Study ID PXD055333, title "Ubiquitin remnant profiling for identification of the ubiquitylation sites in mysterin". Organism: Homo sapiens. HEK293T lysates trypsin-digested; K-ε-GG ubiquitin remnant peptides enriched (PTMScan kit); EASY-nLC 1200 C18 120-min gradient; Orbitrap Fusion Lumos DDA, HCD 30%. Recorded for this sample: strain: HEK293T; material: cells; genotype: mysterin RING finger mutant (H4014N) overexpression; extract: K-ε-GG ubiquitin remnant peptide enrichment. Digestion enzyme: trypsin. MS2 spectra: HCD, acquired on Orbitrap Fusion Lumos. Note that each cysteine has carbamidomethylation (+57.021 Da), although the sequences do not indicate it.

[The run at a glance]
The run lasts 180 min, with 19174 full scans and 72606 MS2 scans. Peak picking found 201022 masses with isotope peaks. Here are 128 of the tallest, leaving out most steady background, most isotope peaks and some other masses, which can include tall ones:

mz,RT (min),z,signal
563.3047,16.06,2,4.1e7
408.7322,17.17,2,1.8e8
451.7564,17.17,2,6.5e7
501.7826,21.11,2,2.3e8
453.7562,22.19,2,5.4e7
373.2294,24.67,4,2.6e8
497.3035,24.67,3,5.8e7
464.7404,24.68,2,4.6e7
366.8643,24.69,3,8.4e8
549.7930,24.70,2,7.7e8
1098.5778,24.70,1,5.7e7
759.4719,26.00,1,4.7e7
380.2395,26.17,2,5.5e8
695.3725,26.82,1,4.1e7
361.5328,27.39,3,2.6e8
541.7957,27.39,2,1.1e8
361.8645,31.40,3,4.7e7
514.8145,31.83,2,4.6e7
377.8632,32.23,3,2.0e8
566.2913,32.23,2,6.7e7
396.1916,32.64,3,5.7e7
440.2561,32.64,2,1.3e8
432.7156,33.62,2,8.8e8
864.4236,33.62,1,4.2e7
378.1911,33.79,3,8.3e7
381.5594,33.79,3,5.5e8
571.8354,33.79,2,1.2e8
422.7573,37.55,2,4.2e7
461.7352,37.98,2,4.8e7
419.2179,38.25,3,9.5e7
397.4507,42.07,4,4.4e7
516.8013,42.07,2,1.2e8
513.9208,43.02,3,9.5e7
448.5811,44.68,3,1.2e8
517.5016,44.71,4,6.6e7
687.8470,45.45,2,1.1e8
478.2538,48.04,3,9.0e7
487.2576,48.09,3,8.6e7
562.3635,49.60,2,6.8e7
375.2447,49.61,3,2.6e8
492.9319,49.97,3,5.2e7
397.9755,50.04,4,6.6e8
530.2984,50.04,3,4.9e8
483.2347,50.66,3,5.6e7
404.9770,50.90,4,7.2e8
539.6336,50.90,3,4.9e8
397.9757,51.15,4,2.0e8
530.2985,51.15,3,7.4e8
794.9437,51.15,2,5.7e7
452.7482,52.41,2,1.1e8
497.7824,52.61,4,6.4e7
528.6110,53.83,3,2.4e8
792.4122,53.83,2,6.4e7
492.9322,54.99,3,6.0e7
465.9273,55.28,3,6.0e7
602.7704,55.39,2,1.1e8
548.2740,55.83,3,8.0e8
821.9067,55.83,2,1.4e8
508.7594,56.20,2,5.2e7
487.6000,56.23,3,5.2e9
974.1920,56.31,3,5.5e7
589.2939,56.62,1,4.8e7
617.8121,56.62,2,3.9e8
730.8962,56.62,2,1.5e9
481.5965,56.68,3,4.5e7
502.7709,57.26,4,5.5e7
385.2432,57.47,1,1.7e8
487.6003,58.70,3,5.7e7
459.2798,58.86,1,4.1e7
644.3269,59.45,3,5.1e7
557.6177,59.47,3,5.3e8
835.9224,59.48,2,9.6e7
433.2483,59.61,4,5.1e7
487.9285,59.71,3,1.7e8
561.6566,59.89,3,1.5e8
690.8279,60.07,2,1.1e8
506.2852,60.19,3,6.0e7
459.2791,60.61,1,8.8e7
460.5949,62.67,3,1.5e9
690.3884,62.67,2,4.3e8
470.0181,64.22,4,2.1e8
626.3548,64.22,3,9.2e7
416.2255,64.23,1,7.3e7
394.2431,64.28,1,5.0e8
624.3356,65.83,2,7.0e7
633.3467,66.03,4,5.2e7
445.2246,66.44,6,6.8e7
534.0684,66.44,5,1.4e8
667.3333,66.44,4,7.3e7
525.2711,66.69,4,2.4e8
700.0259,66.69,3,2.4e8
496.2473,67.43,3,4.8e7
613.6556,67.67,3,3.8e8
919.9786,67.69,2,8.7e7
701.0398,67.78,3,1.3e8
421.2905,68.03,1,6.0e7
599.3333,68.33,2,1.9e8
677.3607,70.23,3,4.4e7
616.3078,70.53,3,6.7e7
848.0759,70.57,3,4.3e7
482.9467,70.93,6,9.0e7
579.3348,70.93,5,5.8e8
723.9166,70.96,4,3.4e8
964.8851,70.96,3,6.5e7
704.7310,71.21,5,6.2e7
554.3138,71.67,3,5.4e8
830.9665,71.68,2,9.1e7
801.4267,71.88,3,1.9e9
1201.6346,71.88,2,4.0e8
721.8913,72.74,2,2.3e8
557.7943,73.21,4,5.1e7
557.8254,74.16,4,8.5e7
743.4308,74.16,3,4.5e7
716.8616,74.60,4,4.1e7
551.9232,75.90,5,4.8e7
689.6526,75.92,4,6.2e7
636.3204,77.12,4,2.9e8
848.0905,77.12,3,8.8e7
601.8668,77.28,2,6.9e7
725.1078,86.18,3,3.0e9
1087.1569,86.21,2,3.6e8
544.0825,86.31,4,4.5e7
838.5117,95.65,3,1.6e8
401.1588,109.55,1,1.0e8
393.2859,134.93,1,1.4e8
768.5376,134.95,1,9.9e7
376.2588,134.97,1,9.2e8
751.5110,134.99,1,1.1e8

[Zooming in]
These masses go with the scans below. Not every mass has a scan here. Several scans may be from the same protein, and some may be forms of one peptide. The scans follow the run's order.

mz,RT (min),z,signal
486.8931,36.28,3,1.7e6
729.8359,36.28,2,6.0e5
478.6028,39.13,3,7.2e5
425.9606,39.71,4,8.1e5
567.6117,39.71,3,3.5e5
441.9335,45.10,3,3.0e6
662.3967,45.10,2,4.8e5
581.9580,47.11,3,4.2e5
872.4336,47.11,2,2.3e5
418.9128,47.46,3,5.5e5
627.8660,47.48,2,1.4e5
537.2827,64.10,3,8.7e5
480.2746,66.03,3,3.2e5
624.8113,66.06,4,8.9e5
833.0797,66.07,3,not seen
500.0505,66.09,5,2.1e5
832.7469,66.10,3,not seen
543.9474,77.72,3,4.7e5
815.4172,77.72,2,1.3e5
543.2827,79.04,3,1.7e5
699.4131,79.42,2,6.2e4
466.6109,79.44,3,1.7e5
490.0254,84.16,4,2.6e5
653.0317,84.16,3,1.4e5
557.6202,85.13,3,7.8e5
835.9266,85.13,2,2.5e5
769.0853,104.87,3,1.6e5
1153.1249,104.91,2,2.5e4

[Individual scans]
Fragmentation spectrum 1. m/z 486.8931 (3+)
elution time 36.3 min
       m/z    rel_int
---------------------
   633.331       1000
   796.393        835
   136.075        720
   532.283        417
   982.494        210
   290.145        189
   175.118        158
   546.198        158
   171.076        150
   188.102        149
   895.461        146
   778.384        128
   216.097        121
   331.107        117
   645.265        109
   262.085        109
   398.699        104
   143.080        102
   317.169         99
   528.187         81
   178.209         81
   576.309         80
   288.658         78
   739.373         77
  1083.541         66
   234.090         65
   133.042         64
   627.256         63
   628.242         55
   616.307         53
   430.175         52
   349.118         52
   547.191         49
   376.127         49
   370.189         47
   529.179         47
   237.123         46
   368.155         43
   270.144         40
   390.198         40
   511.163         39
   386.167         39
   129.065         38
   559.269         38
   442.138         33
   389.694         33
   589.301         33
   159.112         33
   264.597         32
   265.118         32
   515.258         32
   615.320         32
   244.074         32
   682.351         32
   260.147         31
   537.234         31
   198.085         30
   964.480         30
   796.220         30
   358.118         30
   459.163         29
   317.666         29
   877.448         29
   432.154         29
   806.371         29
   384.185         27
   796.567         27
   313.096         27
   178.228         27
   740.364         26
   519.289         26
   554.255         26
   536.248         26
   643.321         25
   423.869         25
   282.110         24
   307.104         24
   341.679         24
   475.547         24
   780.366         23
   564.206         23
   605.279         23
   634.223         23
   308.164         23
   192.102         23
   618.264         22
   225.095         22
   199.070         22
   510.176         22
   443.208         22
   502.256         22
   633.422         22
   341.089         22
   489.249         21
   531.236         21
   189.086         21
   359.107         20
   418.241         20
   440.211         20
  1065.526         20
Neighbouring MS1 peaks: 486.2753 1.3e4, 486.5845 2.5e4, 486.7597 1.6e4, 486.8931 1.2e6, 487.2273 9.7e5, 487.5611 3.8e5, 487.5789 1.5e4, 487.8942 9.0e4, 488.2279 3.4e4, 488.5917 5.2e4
Annotation: y1 +R at 175.118, y2 +D at 290.145, y3 +K[GG] at 532.283, y4 +T at 633.331, y4^2 at 317.169, y5 +Y at 796.393, y5^2 at 398.699, y6 +V at 895.461, y7 +S at 982.494, y8 +T at 1083.541, b2 +NT at 216.097, b3 +C at 376.127, b5 +TS at 564.206, y3-17 at 515.258, y4-18 at 615.320, y4-17 at 616.307, y4-18^2 at 308.164, y5-18 at 778.384, y5-18^2 at 389.694, y6-18 at 877.448, y7-18 at 964.480, y8-18 at 1065.526, b2-18 at 198.085, b2-17 at 199.070, b3-18 at 358.118, b4-18 at 459.163, b5-18 at 546.198, b6-18 at 645.265, a2 at 188.102, int(TS-18) at 171.076, int(TS) at 189.086, int(TC-28) at 234.090, int(YT-28) at 237.123, int(TC-18) at 244.074, int(TC) at 262.085, int(YT) at 265.118, int(CTS-18) at 331.107, int(CTS) at 349.118, imm C(cam) at 133.042, imm Y at 136.075
Proposed sequence: NTCTSVYTK[GG]DR (very strong)
From: DNA-dependent protein kinase catalytic subunit (PRKDC, P78527)

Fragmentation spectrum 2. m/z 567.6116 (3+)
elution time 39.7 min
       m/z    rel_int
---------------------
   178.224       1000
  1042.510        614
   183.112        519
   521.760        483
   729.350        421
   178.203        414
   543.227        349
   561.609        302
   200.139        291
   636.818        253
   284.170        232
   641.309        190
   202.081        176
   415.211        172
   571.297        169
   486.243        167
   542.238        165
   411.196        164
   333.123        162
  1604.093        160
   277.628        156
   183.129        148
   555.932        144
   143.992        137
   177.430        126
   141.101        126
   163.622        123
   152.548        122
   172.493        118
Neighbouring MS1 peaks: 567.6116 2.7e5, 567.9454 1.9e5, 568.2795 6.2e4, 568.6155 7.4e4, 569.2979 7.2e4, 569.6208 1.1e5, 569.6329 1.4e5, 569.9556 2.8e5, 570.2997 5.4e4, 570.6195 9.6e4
Annotation: y2 +HK at 284.170, y3 +M at 415.211, y7^2 at 486.243, y8 +A at 1042.510, y8^2 at 521.760, y9^2 +V at 571.297, y10^2 +M at 636.818, b4-18 at 411.196, b5-18 at 542.238, b5-17 at 543.227, b6-18 at 641.309, a2 at 200.139, prec-18^3 at 561.609, int(SN) at 202.081, int(SNM) at 333.123
Proposed sequence: QVSNMVAK[GG]NAEMHK (strong)
From: DNA-dependent protein kinase catalytic subunit (PRKDC, P78527)

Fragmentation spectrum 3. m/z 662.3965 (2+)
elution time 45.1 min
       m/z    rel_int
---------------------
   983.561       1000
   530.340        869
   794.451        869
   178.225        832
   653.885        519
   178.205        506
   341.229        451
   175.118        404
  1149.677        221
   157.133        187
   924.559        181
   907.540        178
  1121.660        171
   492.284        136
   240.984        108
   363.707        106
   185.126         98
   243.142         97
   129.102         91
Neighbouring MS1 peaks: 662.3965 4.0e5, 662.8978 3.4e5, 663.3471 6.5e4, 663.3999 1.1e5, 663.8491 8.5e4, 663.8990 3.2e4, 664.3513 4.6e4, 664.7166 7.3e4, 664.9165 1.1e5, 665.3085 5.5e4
Annotation: y1 +R at 175.118, y3 +LK[GG] at 530.340, y7 at 983.561, y7^2 at 492.284, b2 +AI at 185.126, b3 +R at 341.229, b7 at 794.451, b8 +L at 907.540, b9 +K[GG] at 1149.677, y8-18 at 1121.660, a2 at 157.133, prec-17^2 at 653.885
Proposed sequence: AIRPQIDLK[GG]R (very strong)
From: DNA-dependent protein kinase catalytic subunit (PRKDC, P78527)

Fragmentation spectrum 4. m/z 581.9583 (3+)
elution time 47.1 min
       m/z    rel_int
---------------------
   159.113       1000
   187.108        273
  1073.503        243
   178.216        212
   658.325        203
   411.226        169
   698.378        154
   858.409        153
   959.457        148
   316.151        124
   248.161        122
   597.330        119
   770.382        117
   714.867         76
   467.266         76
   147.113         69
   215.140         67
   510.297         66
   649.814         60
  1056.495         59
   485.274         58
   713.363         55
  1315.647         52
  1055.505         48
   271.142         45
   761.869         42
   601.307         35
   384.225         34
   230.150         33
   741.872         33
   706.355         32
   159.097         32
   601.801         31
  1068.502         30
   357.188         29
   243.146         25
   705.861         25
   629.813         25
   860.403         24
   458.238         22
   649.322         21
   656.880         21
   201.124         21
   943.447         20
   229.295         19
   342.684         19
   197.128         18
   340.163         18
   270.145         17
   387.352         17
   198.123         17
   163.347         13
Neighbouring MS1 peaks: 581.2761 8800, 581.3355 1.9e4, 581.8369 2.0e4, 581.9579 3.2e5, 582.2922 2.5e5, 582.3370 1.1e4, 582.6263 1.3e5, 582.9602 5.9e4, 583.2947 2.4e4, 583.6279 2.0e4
Annotation: y1 +K at 147.113, y2 +T at 248.161, y3 +Y at 411.226, y4 +V at 510.297, y5 +S at 597.330, y6 +T at 698.378, y7 +C at 858.409, y8 +T at 959.457, y9 +N at 1073.503, y10 +K[GG] at 1315.647, y10^2 at 658.325, y11^2 +I at 714.867, b2 +SV at 187.108, b3 +E at 316.151, y2-18 at 230.150, y10-18^2 at 649.322, y10-17^2 at 649.814, y11-18^2 at 705.861, y11-17^2 at 706.355, y12-18^2 at 770.382, a2 at 159.113, int(K[GG]NT) at 458.238, int(EIK[GG]-18) at 467.266, int(EIK[GG]) at 485.274
Proposed sequence: SVEIK[GG]NTCTSVYTK (very strong)
From: DNA-dependent protein kinase catalytic subunit (PRKDC, P78527)

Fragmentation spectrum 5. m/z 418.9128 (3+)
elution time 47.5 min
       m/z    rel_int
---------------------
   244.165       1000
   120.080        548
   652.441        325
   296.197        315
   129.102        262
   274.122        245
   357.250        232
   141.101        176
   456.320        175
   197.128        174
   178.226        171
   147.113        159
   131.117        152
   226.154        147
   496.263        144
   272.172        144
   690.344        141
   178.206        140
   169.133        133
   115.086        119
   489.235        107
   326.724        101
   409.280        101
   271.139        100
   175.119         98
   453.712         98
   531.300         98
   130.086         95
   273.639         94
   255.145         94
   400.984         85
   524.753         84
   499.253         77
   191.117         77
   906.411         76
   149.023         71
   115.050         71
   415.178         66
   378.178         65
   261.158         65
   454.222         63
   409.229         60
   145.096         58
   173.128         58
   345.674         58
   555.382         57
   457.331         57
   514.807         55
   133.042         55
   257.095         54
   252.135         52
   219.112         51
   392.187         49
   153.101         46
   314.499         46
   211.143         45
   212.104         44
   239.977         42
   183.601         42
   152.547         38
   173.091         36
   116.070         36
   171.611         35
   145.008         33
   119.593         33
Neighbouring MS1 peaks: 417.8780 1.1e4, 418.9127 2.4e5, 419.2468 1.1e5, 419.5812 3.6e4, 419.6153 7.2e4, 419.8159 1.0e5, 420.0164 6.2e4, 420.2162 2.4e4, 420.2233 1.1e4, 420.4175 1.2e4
Annotation: y1 +K at 147.113, y2 +P at 244.165, y3 +L at 357.250, y4 +V at 456.320, y5 +V at 555.382, y6 +P at 652.441, y6^2 at 326.724, b2 +IC at 274.122, y1-18 at 129.102, y1-17 at 130.086, y2-18 at 226.154, int(PVV) at 296.197, int(PVVL) at 409.280, imm C(cam) at 133.042
Proposed sequence: ICSK[GG]PVVLPK (very strong)
From: DNA-dependent protein kinase catalytic subunit (PRKDC, P78527)

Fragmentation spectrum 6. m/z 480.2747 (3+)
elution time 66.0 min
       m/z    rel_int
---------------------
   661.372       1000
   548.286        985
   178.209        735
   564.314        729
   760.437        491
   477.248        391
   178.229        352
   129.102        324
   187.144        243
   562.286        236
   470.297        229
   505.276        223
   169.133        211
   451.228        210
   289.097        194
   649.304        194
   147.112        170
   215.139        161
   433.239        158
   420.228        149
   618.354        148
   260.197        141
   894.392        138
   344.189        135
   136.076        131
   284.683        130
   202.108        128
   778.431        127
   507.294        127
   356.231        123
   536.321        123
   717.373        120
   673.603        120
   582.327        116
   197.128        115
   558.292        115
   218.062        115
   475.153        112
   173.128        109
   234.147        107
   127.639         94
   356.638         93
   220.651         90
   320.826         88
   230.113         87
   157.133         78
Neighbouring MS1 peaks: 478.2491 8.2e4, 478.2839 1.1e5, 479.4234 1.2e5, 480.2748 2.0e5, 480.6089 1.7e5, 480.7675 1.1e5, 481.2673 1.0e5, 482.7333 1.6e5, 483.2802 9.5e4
Annotation: y1 +K at 147.112, y2 +L at 260.197, y3 +C at 420.228, y4 +G at 477.248, y5 +A at 548.286, y6 +L at 661.372, y7 +V at 760.437, b4 at 582.327, y1-18 at 129.102, b3-18 at 451.228, b4-18 at 564.314, int(PV-28) at 169.133, int(PV) at 197.128, int(AGC) at 289.097, int(K[GG]L) at 356.231
Proposed sequence: EPK[GG]LPVLAGCLK (very strong)
From: DNA-dependent protein kinase catalytic subunit (PRKDC, P78527)

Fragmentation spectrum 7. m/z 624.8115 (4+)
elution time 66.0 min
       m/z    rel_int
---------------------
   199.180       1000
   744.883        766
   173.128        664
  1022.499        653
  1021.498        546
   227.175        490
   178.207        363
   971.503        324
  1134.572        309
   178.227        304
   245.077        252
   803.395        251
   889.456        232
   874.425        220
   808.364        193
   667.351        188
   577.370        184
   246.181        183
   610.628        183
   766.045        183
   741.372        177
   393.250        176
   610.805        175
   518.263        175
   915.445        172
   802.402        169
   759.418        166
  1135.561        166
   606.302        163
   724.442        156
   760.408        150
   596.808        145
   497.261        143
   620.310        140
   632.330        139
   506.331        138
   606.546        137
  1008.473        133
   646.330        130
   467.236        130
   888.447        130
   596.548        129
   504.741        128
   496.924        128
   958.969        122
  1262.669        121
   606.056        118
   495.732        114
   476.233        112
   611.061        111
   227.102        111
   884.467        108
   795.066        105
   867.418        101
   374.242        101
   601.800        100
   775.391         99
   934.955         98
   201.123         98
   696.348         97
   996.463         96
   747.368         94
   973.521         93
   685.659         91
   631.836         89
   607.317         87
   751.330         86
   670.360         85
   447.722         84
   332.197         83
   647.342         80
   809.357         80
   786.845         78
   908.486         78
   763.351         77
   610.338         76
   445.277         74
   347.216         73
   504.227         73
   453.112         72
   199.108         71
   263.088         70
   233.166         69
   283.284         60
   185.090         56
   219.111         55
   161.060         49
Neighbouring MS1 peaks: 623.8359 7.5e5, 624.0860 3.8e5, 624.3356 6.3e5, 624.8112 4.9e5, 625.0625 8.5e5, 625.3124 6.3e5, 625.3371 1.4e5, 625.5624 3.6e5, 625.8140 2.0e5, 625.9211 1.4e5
Annotation: y2 +VK at 246.181, y3 +F at 393.250, y4 +L at 506.331, y5 +A at 577.370, y6 +F at 724.442, y7 +C at 884.467, y8 +S at 971.503, y9 +Y at 1134.572, y10 +K at 1262.669, y10^2 at 631.836, y11^2 +E at 696.348, y12^2 +P at 744.883, y12^3 at 496.924, y13^2 +D at 802.402, y15^2 +PE at 915.445, y15^3 at 610.628, y16^2 +S at 958.969, y18^3 +K[GG]H at 766.045, b2 +SL at 201.123, b5 +K[GG]HS at 667.351, b8 +PED at 1008.473, b8^2 at 504.741, b6-17 at 747.368, b8-18^2 at 495.732, a2 at 173.128, prec-18^4 at 620.310, int(FAL) at 332.197, int(K[GG]HS) at 467.236, int(PEKY) at 518.263, y12^3 M+1 at 497.261
Proposed sequence: SLK[GG]HSPEDPEKYSCFALFVK (very strong)
From: DNA-dependent protein kinase catalytic subunit (PRKDC, P78527)

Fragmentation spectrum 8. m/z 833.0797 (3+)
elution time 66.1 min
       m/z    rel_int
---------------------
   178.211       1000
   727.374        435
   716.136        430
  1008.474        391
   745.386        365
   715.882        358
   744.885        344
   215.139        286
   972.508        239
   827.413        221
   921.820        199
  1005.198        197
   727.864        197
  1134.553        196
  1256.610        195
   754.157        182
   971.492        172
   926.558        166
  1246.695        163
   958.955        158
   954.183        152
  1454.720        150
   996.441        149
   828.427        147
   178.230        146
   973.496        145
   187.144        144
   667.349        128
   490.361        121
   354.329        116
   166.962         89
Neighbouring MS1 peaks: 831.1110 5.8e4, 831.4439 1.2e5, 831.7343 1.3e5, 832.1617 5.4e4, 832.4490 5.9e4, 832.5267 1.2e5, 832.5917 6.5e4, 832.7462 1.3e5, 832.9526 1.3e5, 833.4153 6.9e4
Annotation: y8 at 971.492, y9 +Y at 1134.553, y12^2 +PEK at 744.885, y16^2 at 958.955, b5 at 667.349, b8 +PED at 1008.474, y12^2 M+1 at 745.386
Proposed sequence: SLK[GG]HSPEDPEKYSCFALFVK via the M+1 peak (strong)
From: DNA-dependent protein kinase catalytic subunit (PRKDC, P78527)

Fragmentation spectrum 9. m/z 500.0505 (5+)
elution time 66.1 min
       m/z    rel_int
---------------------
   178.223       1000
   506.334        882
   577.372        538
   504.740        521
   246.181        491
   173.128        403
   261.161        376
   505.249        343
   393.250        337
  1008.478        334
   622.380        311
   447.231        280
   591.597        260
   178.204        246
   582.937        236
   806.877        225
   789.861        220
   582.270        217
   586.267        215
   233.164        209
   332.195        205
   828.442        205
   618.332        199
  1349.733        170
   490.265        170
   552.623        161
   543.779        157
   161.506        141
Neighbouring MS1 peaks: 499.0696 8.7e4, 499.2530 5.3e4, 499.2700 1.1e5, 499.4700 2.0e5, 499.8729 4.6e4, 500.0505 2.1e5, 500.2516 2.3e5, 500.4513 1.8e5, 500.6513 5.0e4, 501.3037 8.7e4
Same neutral mass as scan 7, in a different charge state and at about the same time. Shared peaks include scan 7's b8, b8^2, y2, y3, y4 and y5.
Annotation: y2 +VK at 246.181, y3 +F at 393.250, y4 +L at 506.334, y5 +A at 577.372, b7^2 at 447.231, b8 +D at 1008.478, b8^2 at 504.740, b13^2 at 806.877, b14^3 +C at 591.597, a2 at 173.128, int(LF-28) at 233.164, int(LF) at 261.161, int(FAL) at 332.195
Proposed sequence: SLK[GG]HSPEDPEKYSCFALFVK (strong)
From: DNA-dependent protein kinase catalytic subunit (PRKDC, P78527)

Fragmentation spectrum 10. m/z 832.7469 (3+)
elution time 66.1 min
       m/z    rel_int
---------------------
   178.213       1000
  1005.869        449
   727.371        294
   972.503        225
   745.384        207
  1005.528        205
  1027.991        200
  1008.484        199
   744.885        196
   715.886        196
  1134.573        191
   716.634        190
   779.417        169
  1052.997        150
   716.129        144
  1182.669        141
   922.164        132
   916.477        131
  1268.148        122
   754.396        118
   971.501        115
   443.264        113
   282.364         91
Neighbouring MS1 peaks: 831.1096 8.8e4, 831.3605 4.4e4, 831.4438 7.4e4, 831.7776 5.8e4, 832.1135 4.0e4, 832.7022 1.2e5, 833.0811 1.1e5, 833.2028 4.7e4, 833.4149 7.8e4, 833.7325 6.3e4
Same neutral mass as scan 7, in a different charge state and at about the same time. Recurring here: scan 7's b8, y8, y9 and y12^2.
Annotation: y8 at 971.501, y9 +Y at 1134.573, y12^2 +PEK at 744.885, b3 +SLK[GG] at 443.264, b8 at 1008.484, y12^2 M+1 at 745.384
Proposed sequence: SLK[GG]HSPEDPEKYSCFALFVK (weak)
From: DNA-dependent protein kinase catalytic subunit (PRKDC, P78527), if the peptide is right

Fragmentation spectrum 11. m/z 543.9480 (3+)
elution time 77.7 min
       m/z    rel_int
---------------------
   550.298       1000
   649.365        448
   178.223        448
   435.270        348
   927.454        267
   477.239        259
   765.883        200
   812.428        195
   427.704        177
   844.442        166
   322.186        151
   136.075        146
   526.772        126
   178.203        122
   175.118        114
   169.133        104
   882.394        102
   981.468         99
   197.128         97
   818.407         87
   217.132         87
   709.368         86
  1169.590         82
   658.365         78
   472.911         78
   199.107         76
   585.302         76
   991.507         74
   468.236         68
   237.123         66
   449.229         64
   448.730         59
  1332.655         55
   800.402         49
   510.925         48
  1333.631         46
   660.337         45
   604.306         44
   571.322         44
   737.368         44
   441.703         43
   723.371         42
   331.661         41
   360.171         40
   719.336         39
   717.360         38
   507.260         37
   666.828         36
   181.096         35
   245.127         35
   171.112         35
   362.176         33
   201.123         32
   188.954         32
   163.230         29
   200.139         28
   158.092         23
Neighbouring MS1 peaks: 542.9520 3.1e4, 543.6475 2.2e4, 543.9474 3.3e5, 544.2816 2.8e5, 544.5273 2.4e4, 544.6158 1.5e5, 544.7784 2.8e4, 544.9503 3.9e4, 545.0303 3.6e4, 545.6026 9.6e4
Annotation: y1 +R at 175.118, y2 +F at 322.186, y3 +L at 435.270, y4 +D at 550.298, y5 +V at 649.365, y6 +Y at 812.428, y7 +D at 927.454, y8 +K[GG] at 1169.590, y8^2 at 585.302, y9 +Y at 1332.655, y9^2 at 666.828, y10^2 +T at 717.360, y11^2 +P at 765.883, y11^3 at 510.925, b2 +VP at 197.128, b6 at 818.407, b7 +Y at 981.468, y1-17 at 158.092, a2 at 169.133, int(PT-28) at 171.112, int(PT-18) at 181.096, int(PT) at 199.107, int(PTYK[GG]) at 604.306, int(PTYK[GG]D) at 719.336, int(PTYK[GG]DY) at 882.394, imm Y at 136.075
Proposed sequence: VPTYK[GG]DYVDLFR (very strong)
From: DNA-dependent protein kinase catalytic subunit (PRKDC, P78527)

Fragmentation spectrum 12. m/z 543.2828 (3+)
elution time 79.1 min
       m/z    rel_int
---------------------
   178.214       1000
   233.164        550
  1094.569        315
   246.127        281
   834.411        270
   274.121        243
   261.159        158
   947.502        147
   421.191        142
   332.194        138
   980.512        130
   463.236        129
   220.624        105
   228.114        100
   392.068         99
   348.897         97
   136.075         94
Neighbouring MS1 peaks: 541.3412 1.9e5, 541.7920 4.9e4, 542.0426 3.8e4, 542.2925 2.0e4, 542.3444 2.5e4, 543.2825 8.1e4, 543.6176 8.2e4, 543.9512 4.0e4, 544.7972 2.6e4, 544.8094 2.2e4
Annotation: y3 +GQK at 332.194, y4 +M at 463.236, y6 +EK[GG] at 834.411, y7 +L at 947.502, y8 +F at 1094.569, b2 +FL at 261.159, b3 +C at 421.191, a2 at 233.164, int(LC-28) at 246.127, int(LC) at 274.121
Proposed sequence: FLCIFLEK[GG]MGQK (very strong)
From: DNA-dependent protein kinase catalytic subunit (PRKDC, P78527)

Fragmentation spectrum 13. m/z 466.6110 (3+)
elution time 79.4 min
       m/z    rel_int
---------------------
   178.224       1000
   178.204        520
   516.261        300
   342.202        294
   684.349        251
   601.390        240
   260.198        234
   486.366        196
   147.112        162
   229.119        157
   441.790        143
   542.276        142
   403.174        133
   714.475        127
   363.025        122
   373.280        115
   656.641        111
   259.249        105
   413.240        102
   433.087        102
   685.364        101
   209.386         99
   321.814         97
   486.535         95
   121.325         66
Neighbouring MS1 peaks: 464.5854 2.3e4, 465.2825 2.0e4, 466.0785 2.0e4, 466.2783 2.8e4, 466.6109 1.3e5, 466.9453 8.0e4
Annotation: y1 +K at 147.112, y2 +I at 260.198, y3 +L at 373.280, y4 +L at 486.366, y5 +D at 601.390, y6 +L at 714.475, y8^2 +PA at 441.790, b2 +CK[GG] at 403.174, b3 +I at 516.261, b5 +PA at 684.349, int(LDL) at 342.202, int(ALDL) at 413.240
Proposed sequence: CK[GG]IPALDLLIK (very strong)
From: DNA-dependent protein kinase catalytic subunit (PRKDC, P78527)

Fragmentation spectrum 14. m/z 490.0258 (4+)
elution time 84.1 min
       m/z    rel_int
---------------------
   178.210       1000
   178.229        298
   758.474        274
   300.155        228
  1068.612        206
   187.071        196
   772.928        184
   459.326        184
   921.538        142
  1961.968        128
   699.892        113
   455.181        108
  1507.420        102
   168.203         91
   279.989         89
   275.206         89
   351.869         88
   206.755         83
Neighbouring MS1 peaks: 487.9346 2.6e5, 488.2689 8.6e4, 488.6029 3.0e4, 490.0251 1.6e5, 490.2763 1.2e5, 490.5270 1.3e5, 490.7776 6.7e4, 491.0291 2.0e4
Annotation: y2 +KK at 275.206, y4 +AL at 459.326, y7 +GEL at 758.474, y8 +Y at 921.538, y9 +F at 1068.612, y12^2 +FSK[GG] at 772.928, b3 +IGE at 300.155
Proposed sequence: IGELFSK[GG]FYGELALKK (strong)
From: DNA-dependent protein kinase catalytic subunit (PRKDC, P78527)

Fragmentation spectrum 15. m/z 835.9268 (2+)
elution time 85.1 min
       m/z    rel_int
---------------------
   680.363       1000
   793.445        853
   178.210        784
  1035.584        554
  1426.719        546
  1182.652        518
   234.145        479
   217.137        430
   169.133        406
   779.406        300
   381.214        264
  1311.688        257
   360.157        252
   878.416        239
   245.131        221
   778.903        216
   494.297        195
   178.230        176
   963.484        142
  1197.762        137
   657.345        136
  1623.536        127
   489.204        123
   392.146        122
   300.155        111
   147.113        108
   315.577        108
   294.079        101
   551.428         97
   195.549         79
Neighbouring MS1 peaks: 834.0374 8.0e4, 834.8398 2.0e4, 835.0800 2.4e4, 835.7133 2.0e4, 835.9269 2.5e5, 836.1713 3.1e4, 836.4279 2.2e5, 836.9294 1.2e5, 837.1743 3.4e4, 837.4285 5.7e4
Annotation: y1 +K at 147.113, y2 +S at 234.145, y3 +F at 381.214, y4 +L at 494.297, y6 +GE at 680.363, y7 +I at 793.445, y8 +K[GG] at 1035.584, y9 +F at 1182.652, y10 +E at 1311.688, y11 +D at 1426.719, b2 +LM at 245.131, b3 +D at 360.157, b4 +E at 489.204, b6 +FK[GG] at 878.416, a2 at 217.137, int(IGE) at 300.155, int(DEF) at 392.146
Proposed sequence: LMDEFK[GG]IGELFSK (very strong)
From: DNA-dependent protein kinase catalytic subunit (PRKDC, P78527)

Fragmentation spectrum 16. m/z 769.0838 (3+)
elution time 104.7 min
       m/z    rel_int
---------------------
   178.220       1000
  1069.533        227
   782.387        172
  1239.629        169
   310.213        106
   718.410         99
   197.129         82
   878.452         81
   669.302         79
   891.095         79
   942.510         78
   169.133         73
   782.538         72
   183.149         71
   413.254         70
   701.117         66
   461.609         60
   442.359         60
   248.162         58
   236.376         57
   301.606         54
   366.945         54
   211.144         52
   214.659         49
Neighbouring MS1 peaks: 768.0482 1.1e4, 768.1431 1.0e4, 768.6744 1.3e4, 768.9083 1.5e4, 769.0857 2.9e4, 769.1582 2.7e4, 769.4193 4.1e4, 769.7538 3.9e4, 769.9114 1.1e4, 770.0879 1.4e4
Annotation: y2 +TK at 248.162, y5 +CNF at 669.302, y6 +L at 782.387, y9 +SSL at 1069.533, y11 +GL at 1239.629, b2 +LP at 211.144, b3 +V at 310.213, y7-17 at 878.452, a2 at 183.149
Proposed sequence: LPVLAGCLK[GG]GLSSLLCNFTK (strong)
From: DNA-dependent protein kinase catalytic subunit (PRKDC, P78527)

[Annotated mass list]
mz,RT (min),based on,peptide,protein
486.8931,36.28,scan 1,NTCTSVYTK[GG]DR,PRKDC
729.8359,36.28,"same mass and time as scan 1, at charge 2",NTCTSVYTK[GG]DR,PRKDC
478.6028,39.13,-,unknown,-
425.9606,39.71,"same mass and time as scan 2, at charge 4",QVSNMVAK[GG]NAEMHK,PRKDC
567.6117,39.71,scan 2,QVSNMVAK[GG]NAEMHK,PRKDC
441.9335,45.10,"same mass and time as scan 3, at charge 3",AIRPQIDLK[GG]R,PRKDC
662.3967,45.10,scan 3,AIRPQIDLK[GG]R,PRKDC
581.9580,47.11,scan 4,SVEIK[GG]NTCTSVYTK,PRKDC
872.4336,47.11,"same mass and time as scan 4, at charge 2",SVEIK[GG]NTCTSVYTK,PRKDC
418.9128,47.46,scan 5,ICSK[GG]PVVLPK,PRKDC
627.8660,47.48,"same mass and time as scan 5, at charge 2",ICSK[GG]PVVLPK,PRKDC
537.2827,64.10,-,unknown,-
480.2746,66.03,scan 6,EPK[GG]LPVLAGCLK,PRKDC
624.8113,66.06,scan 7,SLK[GG]HSPEDPEKYSCFALFVK,PRKDC
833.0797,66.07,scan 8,SLK[GG]HSPEDPEKYSCFALFVK via the M+1 peak,PRKDC
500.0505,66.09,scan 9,SLK[GG]HSPEDPEKYSCFALFVK,PRKDC
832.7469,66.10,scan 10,SLK[GG]HSPEDPEKYSCFALFVK (uncertain),"PRKDC, if the peptide is right"
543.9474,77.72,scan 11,VPTYK[GG]DYVDLFR,PRKDC
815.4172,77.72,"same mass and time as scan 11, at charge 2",VPTYK[GG]DYVDLFR,PRKDC
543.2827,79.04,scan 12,FLCIFLEK[GG]MGQK,PRKDC
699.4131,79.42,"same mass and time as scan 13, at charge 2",CK[GG]IPALDLLIK,PRKDC
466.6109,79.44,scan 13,CK[GG]IPALDLLIK,PRKDC
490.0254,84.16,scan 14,IGELFSK[GG]FYGELALKK,PRKDC
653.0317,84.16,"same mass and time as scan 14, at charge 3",IGELFSK[GG]FYGELALKK,PRKDC
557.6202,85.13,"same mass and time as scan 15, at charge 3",LMDEFK[GG]IGELFSK,PRKDC
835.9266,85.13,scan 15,LMDEFK[GG]IGELFSK,PRKDC
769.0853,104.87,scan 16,LPVLAGCLK[GG]GLSSLLCNFTK,PRKDC
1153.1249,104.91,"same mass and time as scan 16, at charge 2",LPVLAGCLK[GG]GLSSLLCNFTK,PRKDC

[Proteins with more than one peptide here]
- Scans 1, 2, 3, 4, 5, 6, 7, 8, 9, 11, 12, 13, 14, 15 and 16: 13 peptides of DNA-dependent protein kinase catalytic subunit (PRKDC, P78527). These scans cover residues 88-99, 104-119, 123-133, 143-164, 214-236, 255-264, 322-335, 490-499, 521-532 and 690-709 of its 4128 residues. Scan 10 may belong here too.